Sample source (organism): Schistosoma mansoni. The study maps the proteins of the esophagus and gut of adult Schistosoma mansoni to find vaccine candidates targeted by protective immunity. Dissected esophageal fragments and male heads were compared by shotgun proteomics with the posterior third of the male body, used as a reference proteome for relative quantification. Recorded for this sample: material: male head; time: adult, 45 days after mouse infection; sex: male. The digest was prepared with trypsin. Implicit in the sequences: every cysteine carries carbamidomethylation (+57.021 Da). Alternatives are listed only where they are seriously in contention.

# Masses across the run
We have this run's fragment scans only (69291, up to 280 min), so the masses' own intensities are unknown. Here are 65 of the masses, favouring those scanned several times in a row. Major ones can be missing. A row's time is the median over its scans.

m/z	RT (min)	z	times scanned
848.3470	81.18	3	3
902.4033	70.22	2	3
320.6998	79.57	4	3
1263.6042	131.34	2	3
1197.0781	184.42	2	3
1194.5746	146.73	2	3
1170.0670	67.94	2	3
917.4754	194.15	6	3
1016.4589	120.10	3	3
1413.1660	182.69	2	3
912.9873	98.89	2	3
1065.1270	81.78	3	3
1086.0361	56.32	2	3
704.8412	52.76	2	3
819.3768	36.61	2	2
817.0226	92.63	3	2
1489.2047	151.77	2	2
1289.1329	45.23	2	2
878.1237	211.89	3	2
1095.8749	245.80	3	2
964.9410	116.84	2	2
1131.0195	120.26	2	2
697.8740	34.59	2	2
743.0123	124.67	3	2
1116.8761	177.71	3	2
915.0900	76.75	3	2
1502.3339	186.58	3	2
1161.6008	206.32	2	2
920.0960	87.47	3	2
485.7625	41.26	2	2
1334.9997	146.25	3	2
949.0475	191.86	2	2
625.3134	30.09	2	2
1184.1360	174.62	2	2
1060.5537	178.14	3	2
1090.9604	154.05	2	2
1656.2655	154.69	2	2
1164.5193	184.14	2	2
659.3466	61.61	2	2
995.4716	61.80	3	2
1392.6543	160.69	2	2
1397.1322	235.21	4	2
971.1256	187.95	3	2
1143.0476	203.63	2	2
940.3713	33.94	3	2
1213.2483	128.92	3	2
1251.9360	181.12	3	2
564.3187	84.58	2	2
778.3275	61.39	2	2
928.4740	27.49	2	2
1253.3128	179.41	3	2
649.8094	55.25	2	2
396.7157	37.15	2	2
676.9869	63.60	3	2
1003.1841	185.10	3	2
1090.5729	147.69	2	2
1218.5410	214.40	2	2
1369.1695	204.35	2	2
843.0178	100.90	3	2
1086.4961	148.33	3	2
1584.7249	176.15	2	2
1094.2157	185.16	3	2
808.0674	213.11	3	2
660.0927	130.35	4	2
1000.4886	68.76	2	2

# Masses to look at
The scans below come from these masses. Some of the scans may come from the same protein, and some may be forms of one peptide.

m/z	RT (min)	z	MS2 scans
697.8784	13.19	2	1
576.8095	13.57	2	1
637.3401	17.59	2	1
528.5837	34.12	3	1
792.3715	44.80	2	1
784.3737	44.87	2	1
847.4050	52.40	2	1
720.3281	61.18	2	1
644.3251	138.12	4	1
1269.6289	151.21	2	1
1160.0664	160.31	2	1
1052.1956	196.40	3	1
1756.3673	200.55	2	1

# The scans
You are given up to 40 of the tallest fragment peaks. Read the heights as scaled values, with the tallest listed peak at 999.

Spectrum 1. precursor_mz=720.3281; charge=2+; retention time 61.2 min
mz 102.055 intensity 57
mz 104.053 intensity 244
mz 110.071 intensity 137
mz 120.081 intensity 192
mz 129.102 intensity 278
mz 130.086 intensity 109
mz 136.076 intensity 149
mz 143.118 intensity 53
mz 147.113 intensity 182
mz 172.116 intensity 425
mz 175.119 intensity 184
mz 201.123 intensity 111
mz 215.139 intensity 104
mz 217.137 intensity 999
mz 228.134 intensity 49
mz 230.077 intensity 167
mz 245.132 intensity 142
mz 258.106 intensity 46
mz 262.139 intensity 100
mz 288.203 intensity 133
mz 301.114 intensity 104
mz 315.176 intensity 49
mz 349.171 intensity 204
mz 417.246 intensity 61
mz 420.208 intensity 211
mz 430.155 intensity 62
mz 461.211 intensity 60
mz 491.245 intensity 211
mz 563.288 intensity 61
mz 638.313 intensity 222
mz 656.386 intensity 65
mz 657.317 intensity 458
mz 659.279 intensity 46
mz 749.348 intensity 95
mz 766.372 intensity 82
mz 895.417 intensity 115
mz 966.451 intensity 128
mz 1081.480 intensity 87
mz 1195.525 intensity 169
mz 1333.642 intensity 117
Matched peaks:
147.113: y1+ +K
262.139: y2+ +D
349.171: y3+ +S
420.208: y4+ +A
491.245: y5+ +A
638.313: y6+ +F
766.372: y7+ +Q
895.417: y8+ +E
966.451: y9+ +A
1081.480: y10+ +D
1195.525: y11+ +N
245.132: b2+ +MI
129.102: y1-H2O+
130.086: y1-NH3+
749.348: y7-NH3+
217.137: a2+
228.134: int IN
230.077: int ND
258.106: int EQ
301.114: int NDA
430.155: int NDAE
102.055: immonium E
104.053: immonium M
120.081: immonium F
Shortlist: {"MINDAEQFAASDK": "99%"}
Source protein: Putative heat shock protein 70 (Hsp70) (G4V910)

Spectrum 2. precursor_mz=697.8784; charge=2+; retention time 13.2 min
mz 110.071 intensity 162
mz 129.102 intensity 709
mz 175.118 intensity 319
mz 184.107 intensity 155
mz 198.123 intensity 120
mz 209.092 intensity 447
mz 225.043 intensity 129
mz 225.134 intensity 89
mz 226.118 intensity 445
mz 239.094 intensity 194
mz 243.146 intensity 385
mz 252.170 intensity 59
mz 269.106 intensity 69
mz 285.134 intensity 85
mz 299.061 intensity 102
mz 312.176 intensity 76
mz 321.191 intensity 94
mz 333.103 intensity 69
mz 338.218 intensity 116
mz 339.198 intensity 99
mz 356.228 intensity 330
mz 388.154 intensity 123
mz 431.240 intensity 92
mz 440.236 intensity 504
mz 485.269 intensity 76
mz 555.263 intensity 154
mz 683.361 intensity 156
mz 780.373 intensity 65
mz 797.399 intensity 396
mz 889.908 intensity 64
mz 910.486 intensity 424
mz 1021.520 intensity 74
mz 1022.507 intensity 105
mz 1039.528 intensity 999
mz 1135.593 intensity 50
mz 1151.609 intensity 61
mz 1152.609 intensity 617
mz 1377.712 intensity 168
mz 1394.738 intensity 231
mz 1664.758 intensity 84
Matched peaks:
175.118: y1+ +R
312.176: y2+ +H
440.236: y3+ +Q
555.263: y4+ +D
683.361: y5+ +K
797.399: y6+ +N
910.486: y7+ +I
1039.528: y8+ +E
1152.609: y9+ +I
243.146: b2+ +NK
356.228: b3+ +I
485.269: b4+ +E
780.373: y6-NH3+
1021.520: y8-H2O+
1022.507: y8-NH3+
1135.593: y9-NH3+
225.134: b2-H2O+
226.118: b2-NH3+
338.218: b3-H2O+
339.198: b3-NH3+
110.071: immonium H
Shortlist: {"NKIEINKDQHR": "99%"}
Source protein: Putative heat shock protein 70 (Hsp70) (G4V910)

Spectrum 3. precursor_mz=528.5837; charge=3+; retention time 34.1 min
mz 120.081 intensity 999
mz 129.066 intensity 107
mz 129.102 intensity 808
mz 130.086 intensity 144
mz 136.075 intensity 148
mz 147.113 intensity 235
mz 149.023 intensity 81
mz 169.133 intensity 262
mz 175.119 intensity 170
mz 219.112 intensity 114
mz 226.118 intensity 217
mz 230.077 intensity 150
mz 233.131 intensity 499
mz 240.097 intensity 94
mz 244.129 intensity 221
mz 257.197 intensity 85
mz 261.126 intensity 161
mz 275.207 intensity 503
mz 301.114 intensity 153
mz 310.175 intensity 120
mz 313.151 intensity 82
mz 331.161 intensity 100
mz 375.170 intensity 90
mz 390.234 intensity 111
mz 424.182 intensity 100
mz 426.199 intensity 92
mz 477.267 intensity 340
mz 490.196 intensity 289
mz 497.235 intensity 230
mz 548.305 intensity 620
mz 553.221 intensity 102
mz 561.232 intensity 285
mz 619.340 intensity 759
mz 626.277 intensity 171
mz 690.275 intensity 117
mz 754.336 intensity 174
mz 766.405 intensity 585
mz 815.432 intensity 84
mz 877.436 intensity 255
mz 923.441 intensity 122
Matched peaks:
147.113: y1+ +K
275.207: y2+ +K
390.234: y3+ +D
477.267: y4+ +S
548.305: y5+ +A
619.340: y6+ +A
310.175: y6++
766.405: y7+ +F
261.126: b2+ +M[Oxidation]I
375.170: b3+ +N
490.196: b4+ +D
561.232: b5+ +A
690.275: b6+ +E
129.102: y1-H2O+
130.086: y1-NH3+
257.197: y2-H2O+
877.436: y8-NH3+
426.199: b4-CH4SO+
497.235: b5-CH4SO+
626.277: b6-CH4SO+
754.336: b7-CH4SO+
233.131: a2+
219.112: int FA
230.077: int ND
244.129: int DK
301.114: int NDA
313.151: int SDK-H2O
331.161: int SDK
120.081: immonium F
Shortlist: {"M[Oxidation]INDAEQFAASDKK": "99%"}
Source protein: Putative heat shock protein 70 (Hsp70) (G4V910)

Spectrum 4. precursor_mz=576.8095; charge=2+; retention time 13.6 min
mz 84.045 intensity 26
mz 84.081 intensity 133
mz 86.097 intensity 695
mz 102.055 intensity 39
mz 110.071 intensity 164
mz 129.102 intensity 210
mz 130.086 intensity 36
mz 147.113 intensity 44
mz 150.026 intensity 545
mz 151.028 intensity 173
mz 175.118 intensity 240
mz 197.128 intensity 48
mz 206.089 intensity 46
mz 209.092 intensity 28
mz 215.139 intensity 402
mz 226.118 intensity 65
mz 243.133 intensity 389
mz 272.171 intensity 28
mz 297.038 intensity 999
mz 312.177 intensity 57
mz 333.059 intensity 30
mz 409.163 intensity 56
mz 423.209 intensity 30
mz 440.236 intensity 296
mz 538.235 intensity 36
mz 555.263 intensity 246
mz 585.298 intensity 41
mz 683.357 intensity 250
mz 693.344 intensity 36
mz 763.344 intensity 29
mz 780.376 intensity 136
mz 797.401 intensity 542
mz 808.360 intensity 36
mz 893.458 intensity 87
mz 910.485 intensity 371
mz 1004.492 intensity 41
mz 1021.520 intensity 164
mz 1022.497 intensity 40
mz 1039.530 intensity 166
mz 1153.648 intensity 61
Relative to scan 2, this peptide measures about 242.14 Da lighter. Shared peaks include scan 2's y1+, y2+, y3+, y4+, y5+, y6+, y7+ and y8+. Moved by the same mass: that scan's b4+ to 243.133 (b2+ here).
Matched peaks:
175.118: y1+ +R
312.177: y2+ +H
440.236: y3+ +Q
555.263: y4+ +D
683.357: y5+ +K
797.401: y6+ +N
910.485: y7+ +I
1039.530: y8+ +E
243.133: b2+ +IE
423.209: y3-NH3+
538.235: y4-NH3+
780.376: y6-NH3+
893.458: y7-NH3+
1021.520: y8-H2O+
1022.497: y8-NH3+
215.139: a2+
84.045: immonium E-H2O
84.081: immonium K-NH3
86.097: immonium L/I
102.055: immonium E
110.071: immonium H
Shortlist: {"IEINKDQHR": "99%"}
Source protein: Putative heat shock protein 70 (Hsp70) (G4V910)

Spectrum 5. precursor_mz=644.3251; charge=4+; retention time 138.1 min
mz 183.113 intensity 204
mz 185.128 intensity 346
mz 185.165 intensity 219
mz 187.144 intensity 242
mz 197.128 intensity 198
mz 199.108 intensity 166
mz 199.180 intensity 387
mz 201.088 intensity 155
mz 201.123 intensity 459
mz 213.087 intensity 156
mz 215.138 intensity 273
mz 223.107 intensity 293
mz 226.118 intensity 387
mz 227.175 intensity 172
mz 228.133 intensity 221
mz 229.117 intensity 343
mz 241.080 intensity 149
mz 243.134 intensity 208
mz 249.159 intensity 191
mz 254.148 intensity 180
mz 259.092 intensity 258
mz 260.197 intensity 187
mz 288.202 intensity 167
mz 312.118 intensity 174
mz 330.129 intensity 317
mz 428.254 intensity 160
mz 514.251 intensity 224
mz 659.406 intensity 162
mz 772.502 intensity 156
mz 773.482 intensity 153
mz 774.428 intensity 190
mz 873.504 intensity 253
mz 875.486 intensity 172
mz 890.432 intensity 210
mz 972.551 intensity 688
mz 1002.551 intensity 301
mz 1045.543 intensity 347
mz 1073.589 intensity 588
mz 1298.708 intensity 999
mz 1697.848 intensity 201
Matched peaks:
774.428: y6+
873.504: y7+ +V
1002.551: y8+ +E
1073.589: y9+ +A
1298.708: y11+ +PQ
1697.848: y15+
185.128: b2+ +AI
514.251: b5+ +EEA
428.254: y7-H2O++
312.118: int EEA-H2O
330.129: int EEA
Shortlist: {"AIEEAISYLDGNPQAEVEELKQK": "90%"}
Source protein: Putative heat shock protein 70 (Hsp70) (G4V910)

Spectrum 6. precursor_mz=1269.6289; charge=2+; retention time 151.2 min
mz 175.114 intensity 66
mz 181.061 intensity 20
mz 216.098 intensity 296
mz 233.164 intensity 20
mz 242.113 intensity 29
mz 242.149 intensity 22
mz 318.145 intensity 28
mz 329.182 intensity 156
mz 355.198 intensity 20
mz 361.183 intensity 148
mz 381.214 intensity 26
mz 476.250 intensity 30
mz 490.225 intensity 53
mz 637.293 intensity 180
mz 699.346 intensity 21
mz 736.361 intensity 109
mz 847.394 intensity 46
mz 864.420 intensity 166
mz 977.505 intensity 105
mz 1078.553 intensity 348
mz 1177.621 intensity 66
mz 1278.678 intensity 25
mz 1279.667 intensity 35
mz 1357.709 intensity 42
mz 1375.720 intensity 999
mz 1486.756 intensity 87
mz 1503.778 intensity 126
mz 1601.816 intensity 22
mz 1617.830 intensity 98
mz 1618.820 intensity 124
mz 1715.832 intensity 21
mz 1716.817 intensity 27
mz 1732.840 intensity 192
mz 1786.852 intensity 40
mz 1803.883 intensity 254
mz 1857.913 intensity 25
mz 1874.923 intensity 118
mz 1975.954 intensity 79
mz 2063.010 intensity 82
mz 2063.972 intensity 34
Matched peaks:
361.183: y3+ +GER
490.225: y4+ +E
637.293: y5+ +F
736.361: y6+ +V
864.420: y7+ +Q
977.505: y8+ +I
1078.553: y9+ +T
1177.621: y10+ +V
1278.678: y11+ +T
1375.720: y12+ +P
1503.778: y13+ +Q
1617.830: y14+ +N
1732.840: y15+ +D
1803.883: y16+ +A
1874.923: y17+ +A
1975.954: y18+ +T
2063.010: y19+ +S
216.098: b2+ +SQ
329.182: b3+ +I
476.250: b4+ +F
847.394: y7-NH3+
1357.709: y12-H2O+
1486.756: y13-NH3+
1715.832: y15-NH3+
1786.852: y16-NH3+
242.149: int QI
1618.820: y14+ iso1
Shortlist: {"SQIFSTAADNQPTVTIQVFEGER": "99%"}
Source protein: Putative heat shock protein 70 (Hsp70) (G4V910)

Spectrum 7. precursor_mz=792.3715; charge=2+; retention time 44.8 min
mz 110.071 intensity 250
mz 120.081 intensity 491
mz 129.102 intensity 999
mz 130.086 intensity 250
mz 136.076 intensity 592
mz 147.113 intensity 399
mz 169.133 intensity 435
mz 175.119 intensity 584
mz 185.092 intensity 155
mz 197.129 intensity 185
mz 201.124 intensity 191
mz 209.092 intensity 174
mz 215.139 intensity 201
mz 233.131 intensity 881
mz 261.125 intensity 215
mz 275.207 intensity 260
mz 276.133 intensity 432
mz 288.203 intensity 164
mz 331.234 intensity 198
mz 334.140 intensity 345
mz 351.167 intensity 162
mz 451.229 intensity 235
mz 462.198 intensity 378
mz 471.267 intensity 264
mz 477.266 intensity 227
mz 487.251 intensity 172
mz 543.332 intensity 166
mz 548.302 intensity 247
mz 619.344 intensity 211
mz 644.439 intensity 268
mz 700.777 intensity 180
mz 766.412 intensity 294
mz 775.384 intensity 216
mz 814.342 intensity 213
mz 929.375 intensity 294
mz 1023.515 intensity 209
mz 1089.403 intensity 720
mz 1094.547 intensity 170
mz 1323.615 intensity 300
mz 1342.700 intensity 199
The same neutral mass as scan 3, at another charge, but 11 min later. Shared peaks include that scan's b2+, y1+, y2+, y4+, y5+, y6+ and y7+.
Matched peaks:
147.113: y1+ +K
275.207: y2+ +K
477.266: y4+ +SD
548.302: y5+ +A
619.344: y6+ +A
766.412: y7+ +F
1023.515: y9+ +EQ
1094.547: y10+ +A
1323.615: y12+ +ND
261.125: b2+ +M[Oxidation]I
129.102: y1-H2O+
130.086: y1-NH3+
197.129: b2-CH4SO+
233.131: a2+
120.081: immonium F
Shortlist: {"M[Oxidation]INDAEQFAASDKK": "99%"}
Source protein: Putative heat shock protein 70 (Hsp70) (G4V910)

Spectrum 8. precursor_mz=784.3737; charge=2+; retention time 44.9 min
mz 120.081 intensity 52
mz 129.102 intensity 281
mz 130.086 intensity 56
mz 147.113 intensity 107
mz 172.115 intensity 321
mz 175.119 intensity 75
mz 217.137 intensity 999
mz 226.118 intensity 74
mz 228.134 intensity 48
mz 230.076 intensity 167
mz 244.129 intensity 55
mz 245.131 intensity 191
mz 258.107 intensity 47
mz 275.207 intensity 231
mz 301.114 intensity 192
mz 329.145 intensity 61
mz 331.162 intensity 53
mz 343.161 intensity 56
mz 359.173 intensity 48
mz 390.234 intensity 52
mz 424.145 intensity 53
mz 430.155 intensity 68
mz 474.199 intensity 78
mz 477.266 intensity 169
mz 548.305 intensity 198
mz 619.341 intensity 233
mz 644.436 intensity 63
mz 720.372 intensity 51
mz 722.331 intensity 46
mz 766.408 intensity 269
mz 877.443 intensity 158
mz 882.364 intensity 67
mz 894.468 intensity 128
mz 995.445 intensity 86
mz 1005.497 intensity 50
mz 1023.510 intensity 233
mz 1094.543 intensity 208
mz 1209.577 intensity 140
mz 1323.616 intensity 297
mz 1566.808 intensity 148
Relative to scan 7, the neutral mass is about 16.00 Da lighter. The peaks in common include scan 7's y2+, y4+, y5+, y6+, y7+, y9+, y10+ and y12+. Moved by the same mass: that scan's b2+ to 245.131.
Matched peaks:
147.113: y1+ +K
275.207: y2+ +K
390.234: y3+ +D
477.266: y4+ +S
548.305: y5+ +A
619.341: y6+ +A
766.408: y7+ +F
894.468: y8+ +Q
1023.510: y9+ +E
1094.543: y10+ +A
1209.577: y11+ +D
1323.616: y12+ +N
245.131: b2+ +MI
359.173: b3+ +N
474.199: b4+ +D
129.102: y1-H2O+
130.086: y1-NH3+
877.443: y8-NH3+
1005.497: y9-H2O+
217.137: a2+
228.134: int IN
230.076: int ND
244.129: int DK
258.107: int EQ
301.114: int NDA
329.145: int AEQ
331.162: int SDK
343.161: int IND
430.155: int NDAE
120.081: immonium F
Shortlist: {"MINDAEQFAASDKK": "99%"}
Source protein: Putative heat shock protein 70 (Hsp70) (G4V910)

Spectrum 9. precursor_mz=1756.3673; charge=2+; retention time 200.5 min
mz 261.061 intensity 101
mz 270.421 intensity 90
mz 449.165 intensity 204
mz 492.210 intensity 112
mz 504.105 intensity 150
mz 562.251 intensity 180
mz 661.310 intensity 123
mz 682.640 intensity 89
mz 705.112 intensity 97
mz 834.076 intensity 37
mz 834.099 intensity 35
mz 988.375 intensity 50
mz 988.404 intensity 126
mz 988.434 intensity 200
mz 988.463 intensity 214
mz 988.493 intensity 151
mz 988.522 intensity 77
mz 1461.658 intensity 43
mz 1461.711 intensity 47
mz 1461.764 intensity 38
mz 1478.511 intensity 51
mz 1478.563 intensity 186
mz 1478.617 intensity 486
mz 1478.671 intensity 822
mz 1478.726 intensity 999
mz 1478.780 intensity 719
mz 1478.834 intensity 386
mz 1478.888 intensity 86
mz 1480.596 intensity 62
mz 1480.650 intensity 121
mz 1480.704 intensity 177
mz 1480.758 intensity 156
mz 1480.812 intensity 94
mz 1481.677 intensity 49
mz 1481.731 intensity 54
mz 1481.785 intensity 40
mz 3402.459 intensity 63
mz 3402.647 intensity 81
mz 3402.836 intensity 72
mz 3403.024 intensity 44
Matched peaks:
988.463: y8+
1478.726: y13+
449.165: b4+
562.251: b5+ +I
661.310: b6+ +V
1461.711: y13-NH3+
Shortlist: {"AFDDIVQPIISSLYQQSGAPPPAQPETERDEL": "60%"}
Source protein: Putative heat shock protein 70 (Hsp70) (G4V910), if the peptide is right

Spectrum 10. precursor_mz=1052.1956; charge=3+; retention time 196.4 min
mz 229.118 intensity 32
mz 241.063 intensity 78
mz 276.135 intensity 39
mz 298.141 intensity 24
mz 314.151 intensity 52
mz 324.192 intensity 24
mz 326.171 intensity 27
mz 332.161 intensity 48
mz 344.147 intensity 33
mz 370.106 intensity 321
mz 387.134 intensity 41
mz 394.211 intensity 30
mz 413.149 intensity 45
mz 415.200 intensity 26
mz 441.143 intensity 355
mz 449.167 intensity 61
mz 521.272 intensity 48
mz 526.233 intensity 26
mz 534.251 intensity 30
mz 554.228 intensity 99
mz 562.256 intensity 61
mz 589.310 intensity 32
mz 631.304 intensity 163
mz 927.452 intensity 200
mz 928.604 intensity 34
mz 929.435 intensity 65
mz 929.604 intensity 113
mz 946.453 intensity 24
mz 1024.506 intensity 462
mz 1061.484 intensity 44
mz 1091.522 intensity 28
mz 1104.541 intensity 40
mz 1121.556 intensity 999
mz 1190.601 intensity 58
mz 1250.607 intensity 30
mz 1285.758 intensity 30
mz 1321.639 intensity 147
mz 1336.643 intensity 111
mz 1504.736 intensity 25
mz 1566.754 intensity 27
Matched peaks:
534.251: y4+
631.304: y5+ +P
927.452: y8+ +PAQ
1024.506: y9+ +P
1121.556: y10+ +P
1336.643: y13+ +SGA
449.167: b4+
562.256: b5+ +I
1104.541: y10-NH3+
229.118: int DI
344.147: int DDI
394.211: int PPAQ
Shortlist: {"AFDDIVQPIISSLYQQSGAPPPAQPETER": "90%"}
Source protein: Putative heat shock protein 70 (Hsp70) (G4V910)

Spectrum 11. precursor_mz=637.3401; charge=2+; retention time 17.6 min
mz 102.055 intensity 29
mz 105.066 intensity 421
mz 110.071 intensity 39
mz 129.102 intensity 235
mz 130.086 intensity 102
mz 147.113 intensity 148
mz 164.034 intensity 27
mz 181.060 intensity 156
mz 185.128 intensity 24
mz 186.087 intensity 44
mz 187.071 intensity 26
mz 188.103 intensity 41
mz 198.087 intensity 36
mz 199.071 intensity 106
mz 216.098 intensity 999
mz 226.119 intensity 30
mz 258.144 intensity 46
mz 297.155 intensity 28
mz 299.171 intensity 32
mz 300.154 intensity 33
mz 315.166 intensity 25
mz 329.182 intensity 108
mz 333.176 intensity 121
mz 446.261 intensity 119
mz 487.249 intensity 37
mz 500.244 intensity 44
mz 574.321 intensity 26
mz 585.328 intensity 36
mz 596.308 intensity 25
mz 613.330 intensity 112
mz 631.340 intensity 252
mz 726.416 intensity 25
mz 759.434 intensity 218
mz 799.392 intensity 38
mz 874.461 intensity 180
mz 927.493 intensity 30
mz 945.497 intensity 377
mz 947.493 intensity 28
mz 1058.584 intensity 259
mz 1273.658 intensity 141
Matched peaks:
147.113: y1+ +K
333.176: y3+ +GE
446.261: y4+ +L
574.321: y5+ +Q
631.340: y6+ +G
759.434: y7+ +K
874.461: y8+ +D
945.497: y9+ +A
1058.584: y10+ +I
216.098: b2+ +SQ
329.182: b3+ +I
129.102: y1-H2O+
130.086: y1-NH3+
258.144: y2-H2O+
315.166: y3-H2O+
613.330: y6-H2O+
927.493: y9-H2O+
198.087: b2-H2O+
199.071: b2-NH3+
188.103: a2+
185.128: int IA
186.087: int GQ
187.071: int AD
299.171: int GQL
300.154: int IAD
102.055: immonium E
Shortlist: {"SQIADKGQLGEK": "99%"}
Source protein: Putative heat shock protein 70 (Hsp70) (G4V910)

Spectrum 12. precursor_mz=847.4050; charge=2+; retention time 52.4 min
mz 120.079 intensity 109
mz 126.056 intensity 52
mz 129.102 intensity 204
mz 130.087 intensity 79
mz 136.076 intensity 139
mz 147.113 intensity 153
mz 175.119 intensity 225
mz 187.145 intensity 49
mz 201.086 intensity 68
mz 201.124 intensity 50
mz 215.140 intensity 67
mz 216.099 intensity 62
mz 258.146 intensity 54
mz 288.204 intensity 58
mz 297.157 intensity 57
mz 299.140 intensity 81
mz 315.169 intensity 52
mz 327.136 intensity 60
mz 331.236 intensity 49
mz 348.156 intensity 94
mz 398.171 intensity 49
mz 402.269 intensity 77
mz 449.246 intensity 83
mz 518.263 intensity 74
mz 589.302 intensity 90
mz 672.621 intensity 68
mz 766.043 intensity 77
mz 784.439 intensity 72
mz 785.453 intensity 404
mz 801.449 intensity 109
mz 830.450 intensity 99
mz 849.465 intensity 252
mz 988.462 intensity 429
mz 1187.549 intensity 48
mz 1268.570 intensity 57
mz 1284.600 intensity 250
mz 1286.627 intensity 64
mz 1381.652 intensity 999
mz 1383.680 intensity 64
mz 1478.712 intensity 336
Matched peaks:
988.462: y8+
1187.549: y10+ +AQ
1284.600: y11+ +P
1381.652: y12+ +P
1478.712: y13+ +P
216.099: b3+ +SGA
297.157: int PAQ
Shortlist: {"SGAPPPAQPETERDEL": "90%"}
Source protein: Putative heat shock protein 70 (Hsp70) (G4V910)

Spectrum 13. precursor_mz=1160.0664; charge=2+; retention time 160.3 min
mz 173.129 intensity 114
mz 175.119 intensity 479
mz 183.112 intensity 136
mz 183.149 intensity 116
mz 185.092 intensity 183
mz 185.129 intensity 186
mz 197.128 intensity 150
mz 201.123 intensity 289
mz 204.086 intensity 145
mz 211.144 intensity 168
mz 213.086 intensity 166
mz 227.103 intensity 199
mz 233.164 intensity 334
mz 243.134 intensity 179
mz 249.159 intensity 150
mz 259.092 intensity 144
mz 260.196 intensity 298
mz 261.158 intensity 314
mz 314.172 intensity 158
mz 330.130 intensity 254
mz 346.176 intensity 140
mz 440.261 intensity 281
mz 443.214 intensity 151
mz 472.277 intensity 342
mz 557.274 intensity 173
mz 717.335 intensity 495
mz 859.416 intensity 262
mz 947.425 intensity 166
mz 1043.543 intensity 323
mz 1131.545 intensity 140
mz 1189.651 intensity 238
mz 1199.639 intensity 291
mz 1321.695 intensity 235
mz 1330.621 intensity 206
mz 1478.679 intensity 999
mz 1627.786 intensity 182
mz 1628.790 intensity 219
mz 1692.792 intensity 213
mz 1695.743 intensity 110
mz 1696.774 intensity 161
Matched peaks:
260.196: y2+ +LK
1043.543: y9+
1692.792: y15+
185.129: b2+ +AI
314.172: b3+ +E
443.214: b4+ +E
859.416: b8-H2O+
Shortlist: {"AIEEAISYLDGNPQ[Deamidated]AEVEELK": "55%", "AIEEAISYLDGN[Deamidated]PQAEVEELK": "10%"}
Source protein: Putative heat shock protein 70 (Hsp70) (G4V910), if the peptide is right

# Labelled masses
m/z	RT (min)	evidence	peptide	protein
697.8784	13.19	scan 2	NKIEINKDQHR	Putative heat shock protein 70 (Hsp70) (G4V910)
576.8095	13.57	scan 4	IEINKDQHR	Putative heat shock protein 70 (Hsp70) (G4V910)
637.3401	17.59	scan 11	SQIADKGQLGEK	Putative heat shock protein 70 (Hsp70) (G4V910)
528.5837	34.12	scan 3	M[Oxidation]INDAEQFAASDKK	Putative heat shock protein 70 (Hsp70) (G4V910)
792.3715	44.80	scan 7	M[Oxidation]INDAEQFAASDKK	Putative heat shock protein 70 (Hsp70) (G4V910)
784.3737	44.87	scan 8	MINDAEQFAASDKK	Putative heat shock protein 70 (Hsp70) (G4V910)
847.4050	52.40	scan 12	SGAPPPAQPETERDEL	Putative heat shock protein 70 (Hsp70) (G4V910)
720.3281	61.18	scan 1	MINDAEQFAASDK	Putative heat shock protein 70 (Hsp70) (G4V910)
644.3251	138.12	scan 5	AIEEAISYLDGNPQAEVEELKQK	Putative heat shock protein 70 (Hsp70) (G4V910)
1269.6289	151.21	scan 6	SQIFSTAADNQPTVTIQVFEGER	Putative heat shock protein 70 (Hsp70) (G4V910)
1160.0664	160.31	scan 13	AIEEAISYLDGNPQ[Deamidated]AEVEELK (uncertain)	Putative heat shock protein 70 (Hsp70) (G4V910), if the peptide is right
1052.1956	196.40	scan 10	AFDDIVQPIISSLYQQSGAPPPAQPETER	Putative heat shock protein 70 (Hsp70) (G4V910)
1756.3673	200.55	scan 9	AFDDIVQPIISSLYQQSGAPPPAQPETERDEL (uncertain)	Putative heat shock protein 70 (Hsp70) (G4V910), if the peptide is right

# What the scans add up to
- Scans 1, 2, 3, 4, 5, 6, 7, 8, 10, 11 and 12: 9 peptides of Putative heat shock protein 70 (Hsp70) (G4V910). These scans cover residues 443-465, 517-527, 536-549, 569-580, 592-614 and 617-648 of its 648 residues. Scans 9 and 13 may belong here too.